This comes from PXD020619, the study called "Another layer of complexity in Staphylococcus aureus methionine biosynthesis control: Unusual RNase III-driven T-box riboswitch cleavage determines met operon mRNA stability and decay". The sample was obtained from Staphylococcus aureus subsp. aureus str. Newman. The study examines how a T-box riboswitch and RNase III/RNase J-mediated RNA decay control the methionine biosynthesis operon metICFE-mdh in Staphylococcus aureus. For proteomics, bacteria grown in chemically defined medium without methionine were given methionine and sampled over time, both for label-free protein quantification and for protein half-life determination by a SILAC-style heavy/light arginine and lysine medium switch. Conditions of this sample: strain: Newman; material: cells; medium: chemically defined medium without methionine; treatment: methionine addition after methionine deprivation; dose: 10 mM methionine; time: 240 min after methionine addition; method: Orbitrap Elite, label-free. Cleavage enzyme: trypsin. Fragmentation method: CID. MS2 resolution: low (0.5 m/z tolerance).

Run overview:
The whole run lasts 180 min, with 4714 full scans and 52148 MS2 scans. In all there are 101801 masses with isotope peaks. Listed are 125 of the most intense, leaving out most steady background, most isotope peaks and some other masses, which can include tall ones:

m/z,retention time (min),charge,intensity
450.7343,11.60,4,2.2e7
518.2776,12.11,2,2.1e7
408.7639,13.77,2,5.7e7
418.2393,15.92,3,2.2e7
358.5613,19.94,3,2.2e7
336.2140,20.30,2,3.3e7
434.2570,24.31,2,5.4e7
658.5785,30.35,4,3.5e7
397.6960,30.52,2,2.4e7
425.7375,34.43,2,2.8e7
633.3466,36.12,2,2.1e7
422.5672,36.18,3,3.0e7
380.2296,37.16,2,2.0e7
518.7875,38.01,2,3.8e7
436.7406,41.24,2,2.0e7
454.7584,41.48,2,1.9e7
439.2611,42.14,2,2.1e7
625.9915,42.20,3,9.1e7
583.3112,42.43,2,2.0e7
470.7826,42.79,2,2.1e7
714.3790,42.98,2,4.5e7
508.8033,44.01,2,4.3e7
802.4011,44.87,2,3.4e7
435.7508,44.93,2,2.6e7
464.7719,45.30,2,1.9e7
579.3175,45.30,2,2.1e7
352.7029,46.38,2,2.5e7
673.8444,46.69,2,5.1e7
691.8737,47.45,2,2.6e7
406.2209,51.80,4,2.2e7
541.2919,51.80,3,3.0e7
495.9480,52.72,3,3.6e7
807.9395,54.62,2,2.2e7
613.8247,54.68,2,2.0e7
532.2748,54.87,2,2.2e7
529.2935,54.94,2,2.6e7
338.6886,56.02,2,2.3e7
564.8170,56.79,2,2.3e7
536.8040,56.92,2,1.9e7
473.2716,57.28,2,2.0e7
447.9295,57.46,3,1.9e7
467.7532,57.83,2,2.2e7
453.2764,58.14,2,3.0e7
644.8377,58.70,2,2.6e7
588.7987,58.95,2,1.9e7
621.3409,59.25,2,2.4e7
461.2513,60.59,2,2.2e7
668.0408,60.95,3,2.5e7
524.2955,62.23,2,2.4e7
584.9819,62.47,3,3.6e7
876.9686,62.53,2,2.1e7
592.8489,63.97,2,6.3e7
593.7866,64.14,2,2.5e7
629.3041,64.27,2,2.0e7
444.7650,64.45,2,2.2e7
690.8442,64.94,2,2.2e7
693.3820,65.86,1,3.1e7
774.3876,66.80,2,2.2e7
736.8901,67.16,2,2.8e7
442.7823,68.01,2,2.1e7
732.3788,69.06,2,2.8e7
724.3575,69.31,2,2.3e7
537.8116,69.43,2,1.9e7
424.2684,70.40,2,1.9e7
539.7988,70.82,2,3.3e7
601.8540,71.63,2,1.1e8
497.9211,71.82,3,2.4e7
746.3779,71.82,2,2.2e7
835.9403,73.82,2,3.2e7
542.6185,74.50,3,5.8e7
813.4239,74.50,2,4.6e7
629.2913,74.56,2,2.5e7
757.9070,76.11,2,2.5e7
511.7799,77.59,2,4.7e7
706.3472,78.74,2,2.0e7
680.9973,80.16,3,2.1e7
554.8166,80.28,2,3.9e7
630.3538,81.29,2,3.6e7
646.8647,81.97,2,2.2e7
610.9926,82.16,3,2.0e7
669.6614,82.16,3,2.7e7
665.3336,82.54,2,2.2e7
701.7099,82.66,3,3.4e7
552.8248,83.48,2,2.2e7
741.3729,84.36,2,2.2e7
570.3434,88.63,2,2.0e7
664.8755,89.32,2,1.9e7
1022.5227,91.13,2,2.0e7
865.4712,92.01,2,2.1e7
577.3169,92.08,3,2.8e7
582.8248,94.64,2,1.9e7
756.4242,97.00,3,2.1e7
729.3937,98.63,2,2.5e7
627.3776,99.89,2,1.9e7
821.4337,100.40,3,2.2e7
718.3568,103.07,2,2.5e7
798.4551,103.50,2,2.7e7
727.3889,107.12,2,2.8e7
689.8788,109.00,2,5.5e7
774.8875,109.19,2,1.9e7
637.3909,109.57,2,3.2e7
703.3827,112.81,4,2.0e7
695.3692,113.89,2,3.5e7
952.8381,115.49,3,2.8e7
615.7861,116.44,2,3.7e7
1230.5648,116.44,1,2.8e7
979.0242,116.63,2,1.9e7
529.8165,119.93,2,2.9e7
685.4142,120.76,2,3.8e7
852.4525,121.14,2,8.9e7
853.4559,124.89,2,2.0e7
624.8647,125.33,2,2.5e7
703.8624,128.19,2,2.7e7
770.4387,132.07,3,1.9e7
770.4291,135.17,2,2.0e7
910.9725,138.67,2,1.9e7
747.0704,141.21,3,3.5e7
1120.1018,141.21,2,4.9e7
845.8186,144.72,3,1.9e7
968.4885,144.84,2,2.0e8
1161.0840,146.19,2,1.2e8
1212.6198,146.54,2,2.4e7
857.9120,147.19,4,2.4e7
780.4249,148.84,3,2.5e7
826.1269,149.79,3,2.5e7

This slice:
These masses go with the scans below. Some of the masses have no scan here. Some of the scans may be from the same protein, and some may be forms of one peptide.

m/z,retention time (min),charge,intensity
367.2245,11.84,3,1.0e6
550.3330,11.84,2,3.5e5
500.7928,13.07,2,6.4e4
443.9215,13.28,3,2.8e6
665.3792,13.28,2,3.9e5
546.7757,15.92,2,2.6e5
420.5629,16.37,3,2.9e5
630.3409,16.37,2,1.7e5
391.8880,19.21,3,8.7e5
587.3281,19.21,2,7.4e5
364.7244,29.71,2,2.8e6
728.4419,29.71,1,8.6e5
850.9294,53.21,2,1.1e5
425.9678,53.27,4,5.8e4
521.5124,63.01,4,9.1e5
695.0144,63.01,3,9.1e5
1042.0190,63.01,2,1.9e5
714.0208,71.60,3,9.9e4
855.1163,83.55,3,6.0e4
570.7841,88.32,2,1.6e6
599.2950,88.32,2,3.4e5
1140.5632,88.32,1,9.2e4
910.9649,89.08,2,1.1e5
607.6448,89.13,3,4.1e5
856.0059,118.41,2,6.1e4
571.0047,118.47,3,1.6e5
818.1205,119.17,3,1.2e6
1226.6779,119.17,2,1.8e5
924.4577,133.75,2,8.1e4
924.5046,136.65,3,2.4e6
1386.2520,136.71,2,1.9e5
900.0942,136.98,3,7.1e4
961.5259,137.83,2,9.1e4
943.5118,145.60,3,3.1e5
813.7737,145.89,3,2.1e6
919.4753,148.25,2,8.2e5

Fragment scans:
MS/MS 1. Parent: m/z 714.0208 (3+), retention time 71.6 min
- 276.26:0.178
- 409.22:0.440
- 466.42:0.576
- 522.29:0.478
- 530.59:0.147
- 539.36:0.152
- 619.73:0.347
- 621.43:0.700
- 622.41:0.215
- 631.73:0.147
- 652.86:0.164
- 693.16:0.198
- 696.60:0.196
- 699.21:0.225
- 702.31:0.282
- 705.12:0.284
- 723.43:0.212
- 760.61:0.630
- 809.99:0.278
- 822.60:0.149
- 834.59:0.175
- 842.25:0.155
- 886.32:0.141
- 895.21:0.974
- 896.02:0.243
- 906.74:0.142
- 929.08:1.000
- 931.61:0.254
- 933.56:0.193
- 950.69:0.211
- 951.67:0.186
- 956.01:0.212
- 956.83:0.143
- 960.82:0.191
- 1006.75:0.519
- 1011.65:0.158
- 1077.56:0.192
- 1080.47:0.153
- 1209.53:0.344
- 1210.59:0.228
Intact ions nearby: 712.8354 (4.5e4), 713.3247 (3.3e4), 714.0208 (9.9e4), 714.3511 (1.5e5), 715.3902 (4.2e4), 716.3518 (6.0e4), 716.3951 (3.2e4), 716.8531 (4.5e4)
Hits:
#1 [+57.0215]-YMNDEKIEEPNVVLPHR, probability 70%
#2 YMNDEK[+57.0215]IEEPNVVLPHR, probability 5%
Protein: Catabolite control protein A (ccpA, P67655), if the peptide is right
Fragment assignments for the first candidate: y15++ 895.21, y5+ 621.43, b12++ 760.61, y8++ 466.42, y4+ 522.29, y3+ 409.22, b9+ 1209.53, b13++ 809.99, y8+ 931.61, b9+ isotope 1210.59, y5+ isotope 622.41, b5-NH3+ 693.16, y16++ 960.82, y7+ 834.59, b8+ 1080.47

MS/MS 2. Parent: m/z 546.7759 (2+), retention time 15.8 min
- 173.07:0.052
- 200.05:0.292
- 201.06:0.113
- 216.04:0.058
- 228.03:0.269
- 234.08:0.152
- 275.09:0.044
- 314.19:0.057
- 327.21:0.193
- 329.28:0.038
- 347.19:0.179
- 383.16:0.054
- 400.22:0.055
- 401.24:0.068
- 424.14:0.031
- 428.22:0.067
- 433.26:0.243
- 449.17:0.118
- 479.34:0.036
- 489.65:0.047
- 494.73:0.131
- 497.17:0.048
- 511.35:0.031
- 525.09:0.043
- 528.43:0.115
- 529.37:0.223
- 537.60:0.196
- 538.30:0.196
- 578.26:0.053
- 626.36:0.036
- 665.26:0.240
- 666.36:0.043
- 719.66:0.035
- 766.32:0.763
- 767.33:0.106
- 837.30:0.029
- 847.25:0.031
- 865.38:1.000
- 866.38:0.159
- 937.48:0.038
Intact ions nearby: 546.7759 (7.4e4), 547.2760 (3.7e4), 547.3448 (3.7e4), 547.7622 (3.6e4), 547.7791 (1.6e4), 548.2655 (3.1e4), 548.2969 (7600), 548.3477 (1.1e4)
Hits:
#1 NIVTSEGVHH, probability 99%
Protein: Capsular polysaccharide biosynthesis protein CapM (capM, A0A0H3K671)
Fragment assignments: y8+ 865.38, y7+ 766.32, a2+ 200.05, b2+ 228.03, y8++ 433.26, y6+ 665.26, precursor-H2O++ 537.60, b3+ 327.21, y8+ isotope 866.38, y4+ 449.17, y7+ isotope 767.33, b4+ 428.22, a4+ 400.22, y5+ 578.26, b5-H2O+ 497.17, y9++ 489.65, y2-H2O+ 275.09, y6+ isotope 666.36, b9+ 937.48, b6-H2O+ 626.36, y8-H2O++ 424.14

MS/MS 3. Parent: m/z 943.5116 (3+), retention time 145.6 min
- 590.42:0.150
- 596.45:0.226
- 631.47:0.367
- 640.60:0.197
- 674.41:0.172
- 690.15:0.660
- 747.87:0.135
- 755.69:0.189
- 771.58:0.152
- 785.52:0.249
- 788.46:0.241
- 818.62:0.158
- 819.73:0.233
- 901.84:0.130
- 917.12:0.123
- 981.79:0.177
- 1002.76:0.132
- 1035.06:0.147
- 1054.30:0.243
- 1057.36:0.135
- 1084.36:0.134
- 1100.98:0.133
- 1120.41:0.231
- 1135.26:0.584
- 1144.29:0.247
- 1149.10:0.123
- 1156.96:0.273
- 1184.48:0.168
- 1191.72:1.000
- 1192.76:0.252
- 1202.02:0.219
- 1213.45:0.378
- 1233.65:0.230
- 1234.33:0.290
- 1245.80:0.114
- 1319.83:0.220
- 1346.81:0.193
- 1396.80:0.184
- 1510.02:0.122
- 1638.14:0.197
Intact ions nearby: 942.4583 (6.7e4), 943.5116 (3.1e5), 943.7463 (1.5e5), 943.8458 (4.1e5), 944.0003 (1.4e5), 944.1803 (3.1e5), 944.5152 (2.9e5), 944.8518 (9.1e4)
Hits:
#1 [+57.0215]-LVEMVRPQLSSVIQPLYDIGAVGMR, probability 25%
#2 LVEM[+57.0215]VRPQLSSVIQPLYDIGAVGMR, probability 5%
Protein: Catabolite control protein A (ccpA, P67655), if the peptide is right
Fragment assignments for the first candidate: y11+ 1191.72, b12-H2O++ 690.15, b6+ 785.52, b14++ 819.73, b19++ 1120.41, b22++ 1233.65, y11++ 596.45, y12+ 1319.83, b14+ 1638.14, b13++ 755.69, b12+ 1396.80, y9+ 981.79, b21++ 1184.48, y8+ 818.62, y6+ 590.42, y20++ 1100.98, b20++ 1149.10, b13+ 1510.02

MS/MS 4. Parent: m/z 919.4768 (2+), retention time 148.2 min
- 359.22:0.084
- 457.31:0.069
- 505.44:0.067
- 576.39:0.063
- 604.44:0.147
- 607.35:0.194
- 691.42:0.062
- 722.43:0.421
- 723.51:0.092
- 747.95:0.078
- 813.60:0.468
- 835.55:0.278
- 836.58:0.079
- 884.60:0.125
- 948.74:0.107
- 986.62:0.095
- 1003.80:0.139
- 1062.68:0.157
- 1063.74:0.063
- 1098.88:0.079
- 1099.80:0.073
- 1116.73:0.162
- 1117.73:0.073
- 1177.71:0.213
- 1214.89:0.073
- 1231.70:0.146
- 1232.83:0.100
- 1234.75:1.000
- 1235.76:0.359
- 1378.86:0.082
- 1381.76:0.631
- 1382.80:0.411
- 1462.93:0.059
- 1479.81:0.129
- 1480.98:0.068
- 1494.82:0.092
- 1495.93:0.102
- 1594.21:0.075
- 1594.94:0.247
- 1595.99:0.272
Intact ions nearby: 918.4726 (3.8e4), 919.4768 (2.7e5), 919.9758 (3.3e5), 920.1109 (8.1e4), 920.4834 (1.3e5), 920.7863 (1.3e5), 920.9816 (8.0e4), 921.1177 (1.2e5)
Hits:
#1 LVMLFGDNLLDFTDPK, probability 99%
Protein: 5'-nucleotidase, lipoprotein e(P4) family protein (NWMN_0249, A0A0H3K5Z1)
Fragment assignments: y11+ 1234.75, y12+ 1381.76, y14++ 813.60, y6+ 722.43, y12+ isotope 1382.80, y11+ isotope 1235.76, y7+ 835.55, b14+ isotope 1595.99, b14+ 1594.94, y10+ 1177.71, y5+ 607.35, b10+ 1116.73, y9+ 1062.68, b5+ 604.44, b11+ 1231.70, b9+ 1003.80, b13+ 1479.81, y8+ 948.74, y13+ isotope 1495.93, b11+ isotope 1232.83, b9-NH3+ 986.62, y13+ 1494.82, y6+ isotope 723.51, y3+ 359.22, b12+ 1378.86, b10-H2O+ 1098.88, y7+ isotope 836.58, y13++ 747.95, b11-NH3+ 1214.89, b10+ isotope 1117.73, b4+ 457.31, b13+ isotope 1480.98, a5+ 576.39, y9+ isotope 1063.74, y12++ 691.42, b13-NH3+ 1462.93

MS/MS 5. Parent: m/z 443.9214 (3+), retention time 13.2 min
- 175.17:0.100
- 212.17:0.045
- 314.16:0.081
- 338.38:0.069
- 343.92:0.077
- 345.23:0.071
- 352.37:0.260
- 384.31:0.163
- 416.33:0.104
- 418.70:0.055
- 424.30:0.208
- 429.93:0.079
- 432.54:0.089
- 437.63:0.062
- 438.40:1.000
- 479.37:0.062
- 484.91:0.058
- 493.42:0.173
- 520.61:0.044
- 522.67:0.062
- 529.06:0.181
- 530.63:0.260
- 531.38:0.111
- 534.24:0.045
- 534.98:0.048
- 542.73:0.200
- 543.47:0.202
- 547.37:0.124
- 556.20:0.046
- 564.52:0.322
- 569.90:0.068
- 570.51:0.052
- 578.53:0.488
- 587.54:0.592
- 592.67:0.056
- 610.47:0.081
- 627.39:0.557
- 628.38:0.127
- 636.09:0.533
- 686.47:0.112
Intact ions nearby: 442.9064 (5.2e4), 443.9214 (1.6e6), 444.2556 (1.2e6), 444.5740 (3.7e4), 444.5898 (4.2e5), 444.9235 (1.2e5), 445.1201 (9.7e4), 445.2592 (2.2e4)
Hits:
#1 RLNYRPNAVAR, probability 99%
Protein: Catabolite control protein A (ccpA, P67655)
Fragment assignments: y10++ 587.54, y6+ 627.39, b10++ 578.53, b5++ 352.37, b9++ 542.73, b8++ 493.42, b3+ 384.31, y6+ isotope 628.38, b4+ 547.37, b5-NH3+ 686.47, y4+ 416.33, y1+ 175.17, y6++ 314.16, y3+ 345.23

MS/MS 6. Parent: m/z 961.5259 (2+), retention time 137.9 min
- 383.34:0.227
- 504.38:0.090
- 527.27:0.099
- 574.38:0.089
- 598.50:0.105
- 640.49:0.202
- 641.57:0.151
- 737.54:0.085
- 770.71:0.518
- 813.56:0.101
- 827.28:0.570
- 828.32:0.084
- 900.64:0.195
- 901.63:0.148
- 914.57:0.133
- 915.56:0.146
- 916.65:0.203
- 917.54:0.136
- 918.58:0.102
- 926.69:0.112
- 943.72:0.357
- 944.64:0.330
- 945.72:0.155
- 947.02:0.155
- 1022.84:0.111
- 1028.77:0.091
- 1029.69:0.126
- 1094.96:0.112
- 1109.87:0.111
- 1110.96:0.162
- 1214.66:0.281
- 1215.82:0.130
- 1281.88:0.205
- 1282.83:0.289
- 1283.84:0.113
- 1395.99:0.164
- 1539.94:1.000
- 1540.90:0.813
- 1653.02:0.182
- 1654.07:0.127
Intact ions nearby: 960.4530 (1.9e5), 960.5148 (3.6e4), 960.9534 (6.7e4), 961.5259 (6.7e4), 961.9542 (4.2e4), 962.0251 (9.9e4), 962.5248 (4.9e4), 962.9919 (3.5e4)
Hits:
#1 GVIIPDISNIYYSQLAR, probability 75%
Protein: Catabolite control protein A (ccpA, P67655), if the peptide is right
Fragment assignments: y13+ 1539.94, y13+ isotope 1540.90, y14++ 827.28, y13++ 770.71, y10+ 1214.66, b4+ 383.34, y7+ 900.64, y14+ 1653.02, y10+ isotope 1215.82, y14+ isotope 1654.07, b10+ 1022.84, y5+ 574.38, y6+ 737.54

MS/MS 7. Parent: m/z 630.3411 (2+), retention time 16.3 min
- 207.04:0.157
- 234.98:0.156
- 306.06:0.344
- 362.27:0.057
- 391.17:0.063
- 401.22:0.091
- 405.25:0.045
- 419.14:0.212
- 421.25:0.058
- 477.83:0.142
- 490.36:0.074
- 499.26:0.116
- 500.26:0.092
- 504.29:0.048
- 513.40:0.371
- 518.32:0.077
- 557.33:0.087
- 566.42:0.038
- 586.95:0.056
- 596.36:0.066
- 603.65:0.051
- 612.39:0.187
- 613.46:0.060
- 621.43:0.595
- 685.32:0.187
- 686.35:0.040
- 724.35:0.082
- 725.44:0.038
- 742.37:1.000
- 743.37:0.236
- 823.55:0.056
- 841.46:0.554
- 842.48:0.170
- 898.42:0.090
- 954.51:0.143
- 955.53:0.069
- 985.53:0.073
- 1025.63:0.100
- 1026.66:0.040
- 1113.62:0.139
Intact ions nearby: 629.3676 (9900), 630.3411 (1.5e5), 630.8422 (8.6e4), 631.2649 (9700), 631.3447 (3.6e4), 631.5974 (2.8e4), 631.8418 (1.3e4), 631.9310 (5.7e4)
Hits:
#1 SFALVGGEHSKK, probability 99%
Protein: Catabolite control protein A (ccpA, P67655)
Fragment assignments: y7+ 742.37, precursor-H2O++ 621.43, y8+ 841.46, y10++ 513.40, b3+ 306.06, b4+ 419.14, y6+ 685.32, y8+ isotope 842.48, a2+ 207.04, b2+ 234.98, y9+ 954.51, y9++ 477.83, b11+ 1113.62, y4+ 499.26, y10+ 1025.63, b4-H2O+ 401.22, b9+ 898.42, b6-H2O+ 557.33, y7-H2O+ 724.35, b5+ 518.32, a5+ 490.36, b10+ 985.53, y9+ isotope 955.53, a4+ 391.17, y8++ 421.25, y3+ 362.27, y8-H2O+ 823.55, y11++ 586.95, y10-H2O++ 504.29, y10+ isotope 1026.66, y6+ isotope 686.35, y7-H2O+ isotope 725.44

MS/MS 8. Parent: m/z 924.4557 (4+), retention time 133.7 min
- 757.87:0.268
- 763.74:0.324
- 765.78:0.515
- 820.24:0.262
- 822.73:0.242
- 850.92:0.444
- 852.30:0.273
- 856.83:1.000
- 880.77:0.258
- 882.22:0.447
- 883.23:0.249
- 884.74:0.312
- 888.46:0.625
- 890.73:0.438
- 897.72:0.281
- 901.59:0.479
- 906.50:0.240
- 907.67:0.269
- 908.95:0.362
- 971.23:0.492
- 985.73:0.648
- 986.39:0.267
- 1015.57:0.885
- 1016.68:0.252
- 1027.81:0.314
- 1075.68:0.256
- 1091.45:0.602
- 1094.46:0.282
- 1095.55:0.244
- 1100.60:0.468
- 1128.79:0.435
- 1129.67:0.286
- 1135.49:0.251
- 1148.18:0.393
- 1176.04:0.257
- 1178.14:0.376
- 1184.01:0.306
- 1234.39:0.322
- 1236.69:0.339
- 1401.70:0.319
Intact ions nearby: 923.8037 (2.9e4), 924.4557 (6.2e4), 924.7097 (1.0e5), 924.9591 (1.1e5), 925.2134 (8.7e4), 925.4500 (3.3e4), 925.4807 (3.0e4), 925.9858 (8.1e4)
Hits:
#1 KAQEDVLEGLTEVLNKN[+0.9840]GLQLGDTLNC[+57.0215]SGAESYK, probability 55%
#2 KAQ[+0.9840]EDVLEGLTEVLNKNGLQLGDTLNC[+57.0215]SGAESYK, probability 10%
#3 KAQEDVLEGLTEVLN[+0.9840]KNGLQLGDTLNC[+57.0215]SGAESYK, probability 10%
#4 KAQEDVLEGLTEVLNKNGLQ[+0.9840]LGDTLNC[+57.0215]SGAESYK, probability 10%
Protein: Catabolite control protein A (ccpA, P67655)
Fragment assignments for the first candidate: b24+++ 856.83, y9+ 1015.57, b20++ 1091.45, b21+++ 765.78, y8+ 901.59, b31+++ 1100.60, y10+ 1128.79, b14++ 763.74, y13+ 1401.70, b16++ 884.74, y10+ isotope 1129.67, y9+ isotope 1016.68

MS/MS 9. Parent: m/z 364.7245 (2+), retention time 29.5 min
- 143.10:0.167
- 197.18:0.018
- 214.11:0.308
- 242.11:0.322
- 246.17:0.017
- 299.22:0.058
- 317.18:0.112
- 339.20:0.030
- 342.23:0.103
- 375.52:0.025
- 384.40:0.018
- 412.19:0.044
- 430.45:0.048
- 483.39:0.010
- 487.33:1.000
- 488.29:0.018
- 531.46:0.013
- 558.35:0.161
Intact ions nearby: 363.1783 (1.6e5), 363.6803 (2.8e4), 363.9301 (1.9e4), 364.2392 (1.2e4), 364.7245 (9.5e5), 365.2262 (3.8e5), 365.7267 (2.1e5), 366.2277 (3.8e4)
Hits:
#1 [+57.0215]-IAGIAAR, probability 85%
Protein: Alkaline shock protein 23 (asp23, P0A0P8)
Fragment assignments: y5+ 487.33, b2+ 242.11, a2+ 214.11, a1+ 143.10, y6+ 558.35, y3+ 317.18, y4+ 430.45, b4+ 412.19, y5+ isotope 488.29, y2+ 246.17, b5+ 483.39

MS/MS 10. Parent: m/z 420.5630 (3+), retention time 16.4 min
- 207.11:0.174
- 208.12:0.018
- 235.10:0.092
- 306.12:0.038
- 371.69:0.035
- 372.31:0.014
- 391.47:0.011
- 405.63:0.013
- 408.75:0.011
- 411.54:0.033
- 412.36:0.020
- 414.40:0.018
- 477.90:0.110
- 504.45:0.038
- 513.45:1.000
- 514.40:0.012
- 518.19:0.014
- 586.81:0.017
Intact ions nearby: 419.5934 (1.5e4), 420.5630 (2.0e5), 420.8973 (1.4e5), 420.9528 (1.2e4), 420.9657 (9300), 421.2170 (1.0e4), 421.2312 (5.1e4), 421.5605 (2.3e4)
Same neutral mass as scan 7, at another charge and at about the same time. Recurring here: that scan's b2+, b3+, y9++ and y10++.
Hits:
#1 SFALVGGEHSKK, probability 90%
Protein: Catabolite control protein A (ccpA, P67655)
Fragment assignments: y10++ 513.45, a2+ 207.11, y9++ 477.90, b2+ 235.10, y10-H2O++ 504.45, b3+ 306.12, y7++ 371.69

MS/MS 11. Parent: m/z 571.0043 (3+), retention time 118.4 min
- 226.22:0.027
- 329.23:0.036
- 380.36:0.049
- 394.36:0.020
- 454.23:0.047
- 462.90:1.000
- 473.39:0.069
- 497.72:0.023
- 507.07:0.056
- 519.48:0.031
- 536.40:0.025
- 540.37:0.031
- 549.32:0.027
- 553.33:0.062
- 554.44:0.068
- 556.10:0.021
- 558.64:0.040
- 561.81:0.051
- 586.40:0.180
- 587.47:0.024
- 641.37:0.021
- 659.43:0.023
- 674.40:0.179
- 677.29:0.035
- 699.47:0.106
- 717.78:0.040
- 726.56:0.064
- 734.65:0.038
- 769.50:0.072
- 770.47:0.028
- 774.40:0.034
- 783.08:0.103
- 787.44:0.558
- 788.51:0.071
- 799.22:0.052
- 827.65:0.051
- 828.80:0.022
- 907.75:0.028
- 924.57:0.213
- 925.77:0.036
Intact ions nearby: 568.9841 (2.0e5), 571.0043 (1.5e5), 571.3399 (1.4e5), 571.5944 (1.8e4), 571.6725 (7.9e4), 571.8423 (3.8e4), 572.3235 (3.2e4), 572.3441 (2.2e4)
Hits:
#1 KTSIDELPQLLNVLK, probability 99%
Protein: Capsular polysaccharide biosynthesis protein CapM (capM, A0A0H3K671)
Fragment assignments: y8++ 462.90, b7+ 787.44, y8+ 924.57, y5+ 586.40, b6+ 674.40, y6+ 699.47, b14++ or y14-H2O++ 783.08, b7+ isotope 788.51, y4+ 473.39, b13++ 726.56, y7+ 827.65, y8+ isotope 925.77, y9++ 519.48, y5+ isotope 587.47, y7+ isotope 828.80, y11++ 641.37, b7++ 394.36

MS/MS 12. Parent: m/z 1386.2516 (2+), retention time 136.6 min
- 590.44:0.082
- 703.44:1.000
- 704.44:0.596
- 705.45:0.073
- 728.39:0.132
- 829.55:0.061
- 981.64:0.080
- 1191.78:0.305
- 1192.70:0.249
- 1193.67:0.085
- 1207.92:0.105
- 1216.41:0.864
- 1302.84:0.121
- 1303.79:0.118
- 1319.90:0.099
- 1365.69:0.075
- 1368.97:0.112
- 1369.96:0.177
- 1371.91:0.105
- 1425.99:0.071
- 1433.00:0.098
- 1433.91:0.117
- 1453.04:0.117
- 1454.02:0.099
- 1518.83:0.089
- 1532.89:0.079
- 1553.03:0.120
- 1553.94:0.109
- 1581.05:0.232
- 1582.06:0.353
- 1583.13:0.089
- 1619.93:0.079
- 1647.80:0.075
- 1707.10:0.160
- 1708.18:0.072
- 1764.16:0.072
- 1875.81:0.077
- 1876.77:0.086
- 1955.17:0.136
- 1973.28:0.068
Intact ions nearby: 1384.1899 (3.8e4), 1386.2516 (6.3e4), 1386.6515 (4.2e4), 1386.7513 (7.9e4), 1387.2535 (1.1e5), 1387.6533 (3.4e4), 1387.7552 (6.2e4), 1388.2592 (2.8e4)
Hits:
#1 LVEMVRPQLSSVIQPLYDIGAVGMR, probability 90%
Protein: Catabolite control protein A (ccpA, P67655)
Fragment assignments: y7+ 703.44, y7+ isotope 704.44, y11+ 1191.78, y11+ isotope 1192.70, b14+ 1581.05, b6+ 728.39, y12-NH3+ 1302.84, a14+ 1553.03, y12-NH3+ isotope 1303.79, b13+ 1453.04, y12+ 1319.90, b13+ isotope 1454.02, y13+ 1433.00, y6+ 590.44, y9+ 981.64

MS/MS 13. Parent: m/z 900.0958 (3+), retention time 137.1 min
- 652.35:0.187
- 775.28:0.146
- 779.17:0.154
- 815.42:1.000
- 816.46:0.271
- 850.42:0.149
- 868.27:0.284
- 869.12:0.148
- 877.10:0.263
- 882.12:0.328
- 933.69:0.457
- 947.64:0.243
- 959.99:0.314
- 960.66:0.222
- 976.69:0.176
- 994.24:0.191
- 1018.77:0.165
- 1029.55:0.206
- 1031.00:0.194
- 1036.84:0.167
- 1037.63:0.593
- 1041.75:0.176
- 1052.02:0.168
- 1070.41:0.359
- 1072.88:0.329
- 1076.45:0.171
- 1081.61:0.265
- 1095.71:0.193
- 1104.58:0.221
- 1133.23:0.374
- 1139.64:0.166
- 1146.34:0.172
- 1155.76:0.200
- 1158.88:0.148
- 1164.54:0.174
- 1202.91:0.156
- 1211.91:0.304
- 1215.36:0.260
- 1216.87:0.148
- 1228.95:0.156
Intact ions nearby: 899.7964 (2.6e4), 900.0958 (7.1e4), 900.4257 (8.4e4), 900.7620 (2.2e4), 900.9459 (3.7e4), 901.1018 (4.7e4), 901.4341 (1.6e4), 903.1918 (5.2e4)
Hits:
#1 YIIFPNPMYGSWEATIYNNNYK, probability 90%
Protein: 5'-nucleotidase, lipoprotein e(P4) family protein (NWMN_0249, A0A0H3K5Z1)
Fragment assignments: y6+ 815.42, b16-H2O++ 933.69, y20++ 1211.91, y6+ isotope 816.46, b15-H2O++ 877.10, y8+ 1029.55, y5+ 652.35, b9+ 1139.64

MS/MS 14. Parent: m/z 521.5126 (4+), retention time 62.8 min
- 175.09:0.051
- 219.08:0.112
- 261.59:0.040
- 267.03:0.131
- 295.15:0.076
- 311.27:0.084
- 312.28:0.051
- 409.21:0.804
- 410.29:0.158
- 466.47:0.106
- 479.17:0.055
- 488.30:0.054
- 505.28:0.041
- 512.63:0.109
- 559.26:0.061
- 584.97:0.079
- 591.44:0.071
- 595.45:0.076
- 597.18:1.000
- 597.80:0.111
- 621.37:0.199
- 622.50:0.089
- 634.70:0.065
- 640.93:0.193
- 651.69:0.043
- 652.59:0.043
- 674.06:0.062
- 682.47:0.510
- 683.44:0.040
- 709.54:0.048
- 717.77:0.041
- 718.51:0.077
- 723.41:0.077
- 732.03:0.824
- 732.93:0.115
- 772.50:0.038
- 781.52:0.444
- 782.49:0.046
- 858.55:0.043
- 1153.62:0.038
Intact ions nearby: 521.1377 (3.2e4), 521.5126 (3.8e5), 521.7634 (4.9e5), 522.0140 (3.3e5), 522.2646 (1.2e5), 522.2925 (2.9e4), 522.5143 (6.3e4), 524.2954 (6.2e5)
Hits:
#1 YMNDEKIEEPNVVLPHR, probability 99%
Protein: Catabolite control protein A (ccpA, P67655)
Fragment assignments: y15+++ 597.18, b12++ 732.03, b3+ or y3+ 409.21, b11++ 682.47, b13++ 781.52, y5+ 621.37, y16+++ 640.93, a2+ 267.03, b8++ 512.63, y8++ 466.47, y5+ isotope 622.50, y5++ or y8+++ 311.27, y10++ 595.45, b2+ 295.15, y1+ 175.09, y4-NH3+ 505.28

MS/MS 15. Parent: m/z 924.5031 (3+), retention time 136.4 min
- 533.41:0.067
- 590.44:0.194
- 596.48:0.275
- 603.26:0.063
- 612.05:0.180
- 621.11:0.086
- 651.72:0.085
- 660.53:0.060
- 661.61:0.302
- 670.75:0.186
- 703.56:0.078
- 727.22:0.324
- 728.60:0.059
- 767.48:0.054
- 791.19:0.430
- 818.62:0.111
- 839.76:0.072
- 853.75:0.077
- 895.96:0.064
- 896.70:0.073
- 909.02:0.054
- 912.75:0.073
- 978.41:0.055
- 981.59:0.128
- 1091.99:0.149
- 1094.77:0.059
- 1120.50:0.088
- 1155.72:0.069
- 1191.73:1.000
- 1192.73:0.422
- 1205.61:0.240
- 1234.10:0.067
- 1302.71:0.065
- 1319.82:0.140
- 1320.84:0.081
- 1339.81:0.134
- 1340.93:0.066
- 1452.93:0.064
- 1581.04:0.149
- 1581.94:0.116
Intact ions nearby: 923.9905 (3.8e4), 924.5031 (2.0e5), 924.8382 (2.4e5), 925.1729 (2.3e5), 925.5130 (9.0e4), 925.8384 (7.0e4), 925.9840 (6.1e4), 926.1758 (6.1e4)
Same neutral mass as scan 12, in a different charge state and at about the same time. The peaks in common include that scan's b6+, b13+, b14+, y6+, y7+, y9+, y11+ and y12+.
Hits:
#1 LVEMVRPQLSSVIQPLYDIGAVGMR, probability 99%
Protein: Catabolite control protein A (ccpA, P67655)
Fragment assignments: y11+ 1191.73, b14++ 791.19, y11+ isotope 1192.73, b13++ 727.22, b12-H2O++ 661.61, y11++ 596.48, b22++ 1205.61, y6+ 590.44, b12++ 670.75, b11-H2O++ 612.05, b19++ or y20-H2O++ 1091.99, b14+ 1581.04, y12+ 1319.82, b12+ 1339.81, y9+ 981.59, b14+ isotope 1581.94, y8+ 818.62, b20++ 1120.50, b11++ 621.11, y12-H2O++ 651.72, y12+ isotope 1320.84, y7+ 703.56, y16++ 853.75, b15++ 839.76, b21++ 1155.72, y5+ 533.41, b23++ 1234.10, b12+ isotope 1340.93, y12-NH3+ 1302.71, b13+ 1452.93, y12++ 660.53, b6+ 728.60, y10+ 1094.77, y21+++ 767.48

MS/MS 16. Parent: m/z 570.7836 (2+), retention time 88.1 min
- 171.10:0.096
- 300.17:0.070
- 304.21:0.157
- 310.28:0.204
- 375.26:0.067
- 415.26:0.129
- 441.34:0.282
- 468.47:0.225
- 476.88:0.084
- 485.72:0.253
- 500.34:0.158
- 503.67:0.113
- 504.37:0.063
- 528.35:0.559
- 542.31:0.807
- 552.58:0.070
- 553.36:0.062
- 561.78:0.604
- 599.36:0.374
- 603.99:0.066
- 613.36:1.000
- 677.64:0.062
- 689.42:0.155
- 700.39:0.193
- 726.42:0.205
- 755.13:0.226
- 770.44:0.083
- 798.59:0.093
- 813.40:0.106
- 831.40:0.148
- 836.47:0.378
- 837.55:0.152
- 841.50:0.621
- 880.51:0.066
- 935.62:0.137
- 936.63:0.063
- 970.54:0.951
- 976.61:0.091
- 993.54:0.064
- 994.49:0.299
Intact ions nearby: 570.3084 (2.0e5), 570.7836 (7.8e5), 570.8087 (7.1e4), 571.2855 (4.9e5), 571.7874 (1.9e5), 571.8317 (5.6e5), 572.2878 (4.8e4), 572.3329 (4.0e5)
Hits:
#1 GLEDIATMYK, probability 99%
Protein: Catabolite control protein A (ccpA, P67655)
Fragment assignments: y5+ 613.36, y8+ 970.54, y4+ 542.31, y7+ 841.50, precursor-H2O++ 561.78, b5+ 528.35, b6+ 599.36, b9+ 994.49, y3+ 441.34, y8++ 485.72, y6+ 726.42, y2+ 310.28, b7+ 700.39, a5+ 500.34, b8+ 831.40, b4+ 415.26, b8-H2O+ 813.40, b2+ 171.10, y8-H2O++ 476.88, b3+ 300.17

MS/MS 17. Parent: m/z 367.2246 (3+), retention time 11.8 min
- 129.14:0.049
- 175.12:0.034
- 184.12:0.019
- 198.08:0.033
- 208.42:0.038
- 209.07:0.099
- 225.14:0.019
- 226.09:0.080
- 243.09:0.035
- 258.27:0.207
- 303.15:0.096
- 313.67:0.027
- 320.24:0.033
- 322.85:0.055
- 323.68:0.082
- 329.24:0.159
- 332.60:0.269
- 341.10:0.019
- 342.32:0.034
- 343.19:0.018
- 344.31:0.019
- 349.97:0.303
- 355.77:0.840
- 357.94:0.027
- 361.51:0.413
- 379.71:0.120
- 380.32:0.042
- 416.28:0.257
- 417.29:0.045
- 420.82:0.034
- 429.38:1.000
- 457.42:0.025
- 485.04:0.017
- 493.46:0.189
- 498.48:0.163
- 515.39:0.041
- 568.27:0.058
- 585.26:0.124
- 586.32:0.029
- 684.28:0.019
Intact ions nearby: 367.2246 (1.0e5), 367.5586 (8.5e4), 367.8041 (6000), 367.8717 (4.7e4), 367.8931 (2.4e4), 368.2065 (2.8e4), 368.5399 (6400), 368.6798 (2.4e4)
Hits:
#1 NKVNEVIKR, probability 99%
Protein: Catabolite control protein A (ccpA, P67655)
Fragment assignments: y7++ 429.38, precursor-H2O+++ 361.51, y3+ 416.28, y4++ 258.27, y8++ 493.46, y8+++ 329.24, b5+ 585.26, y6++ 379.71, y2+ 303.15, b2-NH3+ 226.09, b5-NH3+ 568.27, y5++ 322.85, y3+ isotope 417.29, y4+ 515.39, b2+ 243.09, b3+ 342.32, y1+ 175.12, b5+ isotope 586.32, y5-H2O++ 313.67, b6+ 684.28

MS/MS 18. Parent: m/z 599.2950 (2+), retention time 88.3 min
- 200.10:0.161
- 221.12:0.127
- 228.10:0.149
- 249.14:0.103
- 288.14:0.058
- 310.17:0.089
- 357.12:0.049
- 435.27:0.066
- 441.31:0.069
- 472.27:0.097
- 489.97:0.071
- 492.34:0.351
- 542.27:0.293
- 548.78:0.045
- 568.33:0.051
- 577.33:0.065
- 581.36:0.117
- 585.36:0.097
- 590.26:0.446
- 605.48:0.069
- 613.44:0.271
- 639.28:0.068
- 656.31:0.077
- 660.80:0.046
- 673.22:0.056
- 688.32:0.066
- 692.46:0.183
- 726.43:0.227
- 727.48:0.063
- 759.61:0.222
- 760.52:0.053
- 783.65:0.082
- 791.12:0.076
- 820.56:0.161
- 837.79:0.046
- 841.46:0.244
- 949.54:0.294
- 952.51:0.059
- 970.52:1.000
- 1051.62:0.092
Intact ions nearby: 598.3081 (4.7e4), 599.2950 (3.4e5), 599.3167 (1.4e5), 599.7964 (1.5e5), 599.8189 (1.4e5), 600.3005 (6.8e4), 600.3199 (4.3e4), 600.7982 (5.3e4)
Against scan 16, this peptide measures about 57.02 Da heavier. Shared peaks include that scan's y2+, y3+, y4+, y5+, y6+, y7+ and y8+. Shifted by that mass: scan 16's b2+ to 228.10, b3+ to 357.12, b4+ to 472.27, b5+ to 585.36, b6+ to 656.31.
Hits:
#1 [+57.0215]-GLEDIATMYK, probability 55%
Protein: Catabolite control protein A (ccpA, P67655), if the peptide is right
Fragment assignments: y8+ 970.52, precursor-H2O++ 590.26, y4+ 542.27, y5+ 613.44, y7+ 841.46, y6+ 726.43, a2+ 200.10, b2+ 228.10, b5+ 585.36, b4+ 472.27, b9+ 1051.62, y2+ 310.17, b6+ 656.31, y3+ 441.31, y6+ isotope 727.48, y8-H2O+ 952.51, b5-NH3+ 568.33, b3+ 357.12

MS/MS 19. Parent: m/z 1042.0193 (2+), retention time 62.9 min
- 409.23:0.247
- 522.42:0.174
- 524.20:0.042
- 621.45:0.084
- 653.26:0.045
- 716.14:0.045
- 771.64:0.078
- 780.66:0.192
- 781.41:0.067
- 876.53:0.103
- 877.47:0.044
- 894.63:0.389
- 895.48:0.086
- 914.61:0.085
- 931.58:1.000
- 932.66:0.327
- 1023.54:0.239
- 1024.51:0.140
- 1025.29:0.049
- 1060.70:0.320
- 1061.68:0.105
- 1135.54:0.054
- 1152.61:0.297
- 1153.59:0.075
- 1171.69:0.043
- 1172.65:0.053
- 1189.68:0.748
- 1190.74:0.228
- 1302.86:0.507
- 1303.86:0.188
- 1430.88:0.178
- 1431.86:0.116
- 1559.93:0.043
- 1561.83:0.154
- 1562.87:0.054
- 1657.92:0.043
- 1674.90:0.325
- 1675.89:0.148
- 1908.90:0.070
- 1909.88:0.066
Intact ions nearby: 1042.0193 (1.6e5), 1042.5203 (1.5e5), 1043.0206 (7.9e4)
Hits:
#1 YMNDEKIEEPNVVLPHR, probability 99%
Protein: Catabolite control protein A (ccpA, P67655)
Fragment assignments: y8+ 931.58, y10+ 1189.68, y11+ 1302.86, b7+ 894.63, y8+ isotope 932.66, y14+ or b14+ 1674.90, y9+ 1060.70, b9+ 1152.61, b3+ or y3+ 409.23, b8+ 1023.54, y10+ isotope 1190.74, y13++ 780.66, y11+ isotope 1303.86, y12+ 1430.88, y4+ 522.42, b13+ 1561.83, b8+ isotope 1024.51, y12+ isotope 1431.86, y9+ isotope 1061.68, b7-H2O+ 876.53, b7+ isotope 895.48, y8-NH3+ 914.61, y5+ 621.45, y13-H2O++ 771.64, b9+ isotope 1153.59, b16+ 1908.90, b6+ 781.41, b16+ isotope 1909.88, b13+ isotope 1562.87, b9-NH3+ 1135.54, y10-NH3+ 1172.65, y12++ 716.14, b5+ 653.26, y10-H2O+ 1171.69, y13+ 1559.93, b4+ 524.20

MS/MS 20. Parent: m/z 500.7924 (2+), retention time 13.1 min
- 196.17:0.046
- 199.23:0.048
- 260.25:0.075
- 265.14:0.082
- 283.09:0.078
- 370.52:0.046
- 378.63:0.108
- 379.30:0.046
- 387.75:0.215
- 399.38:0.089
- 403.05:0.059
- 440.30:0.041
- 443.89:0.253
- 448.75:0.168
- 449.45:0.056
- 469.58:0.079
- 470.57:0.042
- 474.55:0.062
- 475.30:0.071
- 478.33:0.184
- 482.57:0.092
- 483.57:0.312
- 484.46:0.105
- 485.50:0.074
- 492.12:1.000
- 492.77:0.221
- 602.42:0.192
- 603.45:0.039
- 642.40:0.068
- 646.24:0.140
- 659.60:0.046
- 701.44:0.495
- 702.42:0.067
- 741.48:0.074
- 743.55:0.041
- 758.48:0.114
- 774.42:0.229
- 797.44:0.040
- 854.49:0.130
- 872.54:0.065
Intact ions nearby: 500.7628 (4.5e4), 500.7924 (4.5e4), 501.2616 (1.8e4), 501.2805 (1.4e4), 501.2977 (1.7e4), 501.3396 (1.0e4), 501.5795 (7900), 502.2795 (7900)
Hits:
#1 NK[+57.0215]VNEVIK, probability 55%
#2 [+57.0215]-NKVNEVIK, probability 20%
Protein: Catabolite control protein A (ccpA, P67655), if the peptide is right
Fragment assignments for the first candidate: precursor-H2O++ 492.12, y6+ 701.44, y7++ 443.89, y5+ 602.42, b7+ 854.49, b3+ 399.38, b2-NH3+ 283.09, y2+ 260.25, b6+ 741.48, b5+ 642.40, y6+ isotope 702.42, y5+ isotope 603.45

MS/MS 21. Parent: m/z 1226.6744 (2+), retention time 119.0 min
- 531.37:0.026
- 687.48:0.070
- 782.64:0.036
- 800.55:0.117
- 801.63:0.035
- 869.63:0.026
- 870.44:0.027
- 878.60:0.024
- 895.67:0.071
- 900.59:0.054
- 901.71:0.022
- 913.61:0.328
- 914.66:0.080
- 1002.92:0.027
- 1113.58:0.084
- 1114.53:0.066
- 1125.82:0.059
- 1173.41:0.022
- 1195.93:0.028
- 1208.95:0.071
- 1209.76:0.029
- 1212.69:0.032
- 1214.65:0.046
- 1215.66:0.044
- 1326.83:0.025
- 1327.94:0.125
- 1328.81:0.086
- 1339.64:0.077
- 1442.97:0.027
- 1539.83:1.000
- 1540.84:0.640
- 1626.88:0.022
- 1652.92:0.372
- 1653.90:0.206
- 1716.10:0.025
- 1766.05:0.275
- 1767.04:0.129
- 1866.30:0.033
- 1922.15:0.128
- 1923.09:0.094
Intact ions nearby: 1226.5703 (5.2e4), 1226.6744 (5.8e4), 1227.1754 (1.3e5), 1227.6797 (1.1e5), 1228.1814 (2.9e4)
Hits:
#1 KTTTVGVIIPDISNIYYSQLAR, probability 90%
Protein: Catabolite control protein A (ccpA, P67655)
Fragment assignments: y13+ 1539.83, y13+ isotope 1540.84, y14+ 1652.92, b9+ 913.61, y15+ 1766.05, y14+ isotope 1653.90, y15+ isotope 1767.04, y17+ 1922.15, y11+ 1327.94, b8+ 800.55, y17+ isotope 1923.09, y11+ isotope 1328.81, b9+ isotope 914.66, b9-H2O+ 895.67, b7+ 687.48, b11+ 1125.82, y7+ 900.59, y10+ 1214.65, y10+ isotope 1215.66, b8-H2O+ 782.64, b8+ isotope 801.63, b5+ 531.37, b16+ 1716.10, y7+ isotope 901.71

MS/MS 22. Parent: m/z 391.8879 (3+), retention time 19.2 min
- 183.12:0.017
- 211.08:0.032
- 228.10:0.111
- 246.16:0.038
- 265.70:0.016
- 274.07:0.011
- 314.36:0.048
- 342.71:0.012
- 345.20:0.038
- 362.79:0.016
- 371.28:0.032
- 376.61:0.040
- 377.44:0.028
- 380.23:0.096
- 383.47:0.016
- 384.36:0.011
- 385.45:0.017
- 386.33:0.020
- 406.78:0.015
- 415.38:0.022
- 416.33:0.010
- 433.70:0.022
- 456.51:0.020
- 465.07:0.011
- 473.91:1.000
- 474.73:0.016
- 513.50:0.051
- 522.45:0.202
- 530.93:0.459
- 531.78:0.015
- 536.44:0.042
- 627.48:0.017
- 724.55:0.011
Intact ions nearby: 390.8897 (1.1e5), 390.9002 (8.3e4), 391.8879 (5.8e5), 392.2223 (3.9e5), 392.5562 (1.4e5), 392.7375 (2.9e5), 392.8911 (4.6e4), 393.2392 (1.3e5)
Against scan 5, this peptide measures about 156.10 Da lighter. Recurring here: that scan's y3+. Shifted by that mass, divided by the ion's charge: that scan's b3+ to 228.10 (b2+ here), b8++ to 415.38 (b7++ here).
Hits:
#1 LNYRPNAVAR, probability 99%
Protein: Catabolite control protein A (ccpA, P67655)
Fragment assignments: y8++ 473.91, y9++ 530.93, y9-NH3++ 522.45, b2+ 228.10, y2+ 246.16, y3+ 345.20, b2-NH3+ 211.08, b7++ 415.38

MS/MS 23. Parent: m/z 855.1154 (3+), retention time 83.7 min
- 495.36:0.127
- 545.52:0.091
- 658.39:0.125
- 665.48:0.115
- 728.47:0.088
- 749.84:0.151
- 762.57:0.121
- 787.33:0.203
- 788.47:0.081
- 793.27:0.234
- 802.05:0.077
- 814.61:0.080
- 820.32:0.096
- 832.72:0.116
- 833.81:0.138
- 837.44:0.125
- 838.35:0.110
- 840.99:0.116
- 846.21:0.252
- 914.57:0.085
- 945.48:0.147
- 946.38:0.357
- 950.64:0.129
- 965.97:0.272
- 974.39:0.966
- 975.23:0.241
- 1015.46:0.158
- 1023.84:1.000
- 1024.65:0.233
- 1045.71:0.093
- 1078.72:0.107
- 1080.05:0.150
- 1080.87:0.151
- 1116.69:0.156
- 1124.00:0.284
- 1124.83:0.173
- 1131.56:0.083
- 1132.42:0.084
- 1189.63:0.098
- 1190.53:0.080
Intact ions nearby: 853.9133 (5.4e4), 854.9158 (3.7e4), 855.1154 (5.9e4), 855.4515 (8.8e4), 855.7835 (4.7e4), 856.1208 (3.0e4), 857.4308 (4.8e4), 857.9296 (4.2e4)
Hits:
#1 GEMSIVGPRPALYNQYELIEKR, probability 99%
Protein: Capsular polysaccharide biosynthesis protein CapM (capM, A0A0H3K671)
Fragment assignments: y17++ 1023.84, y16++ 974.39, y19++ 1124.00, y20+++ 793.27, y6+ or y20-H2O+++ 787.33, y18++ 1080.05, y15++ 945.48, y7+ 950.64, y5+ 658.39, y8+ 1078.72, y20++ 1189.63, y4+ 545.52, b20++ 1131.56

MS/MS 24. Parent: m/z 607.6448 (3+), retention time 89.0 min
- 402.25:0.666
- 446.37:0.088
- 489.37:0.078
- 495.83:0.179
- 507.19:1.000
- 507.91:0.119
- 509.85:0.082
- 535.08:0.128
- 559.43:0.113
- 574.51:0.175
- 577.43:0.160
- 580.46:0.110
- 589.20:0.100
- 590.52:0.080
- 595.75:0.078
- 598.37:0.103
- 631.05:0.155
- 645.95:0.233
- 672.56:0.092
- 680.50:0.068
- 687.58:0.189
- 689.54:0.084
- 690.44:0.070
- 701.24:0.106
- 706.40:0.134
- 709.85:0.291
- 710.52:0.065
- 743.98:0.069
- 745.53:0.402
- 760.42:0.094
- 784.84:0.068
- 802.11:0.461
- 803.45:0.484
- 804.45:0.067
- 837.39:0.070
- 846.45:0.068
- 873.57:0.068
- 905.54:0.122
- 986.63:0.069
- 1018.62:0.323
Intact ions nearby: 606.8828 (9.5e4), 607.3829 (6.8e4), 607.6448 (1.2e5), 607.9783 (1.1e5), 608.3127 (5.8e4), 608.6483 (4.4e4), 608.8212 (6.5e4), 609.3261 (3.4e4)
Hits:
#1 FALAQMDKLPEDVTSR, probability 99%
Protein: Uncharacterized protein (NWMN_0882, A0A0H3KBW6)
Fragment assignments: y7++ 402.25, y7+ 803.45, y14++ 802.11, y13++ 745.53, b9+ 1018.62, y12++ 709.85, y11++ 645.95, y5+ 577.43, y6+ 706.40, y14+++ 535.08, b8+ 905.54, y10++ 580.46, b7-NH3+ 760.42, b9++ 509.85, y15++ 837.39, b12++ 680.50, y7+ isotope 804.45

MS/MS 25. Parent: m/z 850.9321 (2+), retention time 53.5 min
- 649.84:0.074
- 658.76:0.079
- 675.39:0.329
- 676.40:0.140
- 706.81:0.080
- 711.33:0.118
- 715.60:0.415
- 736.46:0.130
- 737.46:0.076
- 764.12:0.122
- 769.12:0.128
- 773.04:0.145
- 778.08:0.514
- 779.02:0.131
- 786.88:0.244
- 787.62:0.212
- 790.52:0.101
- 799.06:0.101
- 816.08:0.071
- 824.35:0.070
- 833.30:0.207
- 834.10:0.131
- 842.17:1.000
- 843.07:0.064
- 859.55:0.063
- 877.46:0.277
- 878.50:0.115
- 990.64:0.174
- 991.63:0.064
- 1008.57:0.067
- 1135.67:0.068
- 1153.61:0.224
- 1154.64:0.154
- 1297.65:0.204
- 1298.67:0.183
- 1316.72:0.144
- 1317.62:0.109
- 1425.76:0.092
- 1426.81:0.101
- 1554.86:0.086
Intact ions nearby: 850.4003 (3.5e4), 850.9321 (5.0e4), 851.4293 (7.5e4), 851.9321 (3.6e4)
Hits:
#1 GVDIYYISDRDKEK, probability 99%
Protein: 5'-nucleotidase, lipoprotein e(P4) family protein (NWMN_0249, A0A0H3K5Z1)
Fragment assignments: precursor-H2O++ 842.17, b13++ 778.08, y11++ 715.60, y5+ 675.39, y7+ 877.46, y9+ 1153.61, b11+ 1297.65, y8+ 990.64, y9+ isotope 1154.64, y12++ 773.04, y10+ 1316.72, y5+ isotope 676.40, y12-H2O++ 764.12, b6+ 711.33, y7+ isotope 878.50, y10+ isotope 1317.62, b12+ isotope 1426.81, y6+ 790.52, b12+ 1425.76, b13+ 1554.86, y10++ 658.76, b7+ 824.35, y9-H2O+ 1135.67, b9-H2O+ 1008.57, y8+ isotope 991.63, y7-H2O+ 859.55

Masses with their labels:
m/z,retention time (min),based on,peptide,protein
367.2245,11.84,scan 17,NKVNEVIKR,ccpA
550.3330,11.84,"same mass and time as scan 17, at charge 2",NKVNEVIKR,ccpA
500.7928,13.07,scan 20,NK[+57.0215]VNEVIK (uncertain),"ccpA, if the peptide is right"
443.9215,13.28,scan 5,RLNYRPNAVAR,ccpA
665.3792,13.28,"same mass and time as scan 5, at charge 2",RLNYRPNAVAR,ccpA
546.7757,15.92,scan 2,NIVTSEGVHH,capM
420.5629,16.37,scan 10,SFALVGGEHSKK,ccpA
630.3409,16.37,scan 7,SFALVGGEHSKK,ccpA
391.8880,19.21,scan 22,LNYRPNAVAR,ccpA
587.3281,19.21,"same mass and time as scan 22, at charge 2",LNYRPNAVAR,ccpA
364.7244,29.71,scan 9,[+57.0215]-IAGIAAR,asp23
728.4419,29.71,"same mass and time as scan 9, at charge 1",[+57.0215]-IAGIAAR,asp23
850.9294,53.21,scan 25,GVDIYYISDRDKEK,"5'-nucleotidase, lipoprotein e(P4) family protein (A0A0H3K5Z1)"
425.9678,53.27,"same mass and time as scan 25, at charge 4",GVDIYYISDRDKEK,"5'-nucleotidase, lipoprotein e(P4) family protein (A0A0H3K5Z1)"
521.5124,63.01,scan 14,YMNDEKIEEPNVVLPHR,ccpA
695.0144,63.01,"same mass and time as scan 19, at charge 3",YMNDEKIEEPNVVLPHR,ccpA
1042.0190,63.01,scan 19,YMNDEKIEEPNVVLPHR,ccpA
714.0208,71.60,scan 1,[+57.0215]-YMNDEKIEEPNVVLPHR (uncertain),"ccpA, if the peptide is right"
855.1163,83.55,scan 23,GEMSIVGPRPALYNQYELIEKR,capM
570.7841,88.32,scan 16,GLEDIATMYK,ccpA
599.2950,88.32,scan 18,[+57.0215]-GLEDIATMYK (uncertain),"ccpA, if the peptide is right"
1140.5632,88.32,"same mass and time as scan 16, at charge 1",GLEDIATMYK,ccpA
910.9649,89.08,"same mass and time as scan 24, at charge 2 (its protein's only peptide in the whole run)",FALAQMDKLPEDVTSR,Uncharacterized protein (A0A0H3KBW6) (rests on one peptide)
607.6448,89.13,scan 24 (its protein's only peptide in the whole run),FALAQMDKLPEDVTSR,Uncharacterized protein (A0A0H3KBW6) (rests on one peptide)
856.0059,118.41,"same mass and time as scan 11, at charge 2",KTSIDELPQLLNVLK,capM
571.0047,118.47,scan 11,KTSIDELPQLLNVLK,capM
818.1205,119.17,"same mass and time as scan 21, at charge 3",KTTTVGVIIPDISNIYYSQLAR,ccpA
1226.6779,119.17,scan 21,KTTTVGVIIPDISNIYYSQLAR,ccpA
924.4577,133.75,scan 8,KAQEDVLEGLTEVLNKN[+0.9840]GLQLGDTLNC[+57.0215]SGAESYK (site uncertain),ccpA
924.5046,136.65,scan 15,LVEMVRPQLSSVIQPLYDIGAVGMR,ccpA
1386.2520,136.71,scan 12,LVEMVRPQLSSVIQPLYDIGAVGMR,ccpA
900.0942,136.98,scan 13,YIIFPNPMYGSWEATIYNNNYK,"5'-nucleotidase, lipoprotein e(P4) family protein (A0A0H3K5Z1)"
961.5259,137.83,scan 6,GVIIPDISNIYYSQLAR (uncertain),"ccpA, if the peptide is right"
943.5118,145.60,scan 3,[+57.0215]-LVEMVRPQLSSVIQPLYDIGAVGMR (only a guess),"ccpA, if the peptide is right"
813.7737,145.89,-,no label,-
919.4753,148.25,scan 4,LVMLFGDNLLDFTDPK,"5'-nucleotidase, lipoprotein e(P4) family protein (A0A0H3K5Z1)"

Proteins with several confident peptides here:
- Scans 2, 11 and 23: 3 peptides of Capsular polysaccharide biosynthesis protein CapM (capM, A0A0H3K671). These scans cover residues 85-121 and 176-185 of its 185 residues.
- Scans 4, 13 and 25: 3 peptides of 5'-nucleotidase, lipoprotein e(P4) family protein (NWMN_0249, A0A0H3K5Z1). These scans cover residues 155-168, 213-228 and 250-271 of its 296 residues.
- Scans 5, 7, 8, 10, 12, 14, 15, 16, 17, 19, 21 and 22: 9 peptides of Catabolite control protein A (ccpA, P67655). These scans cover residues 35-53, 59-90, 179-223, 276-300 and 305-321 of its 329 residues. Scans 1, 3, 6, 18 and 20 may belong here too.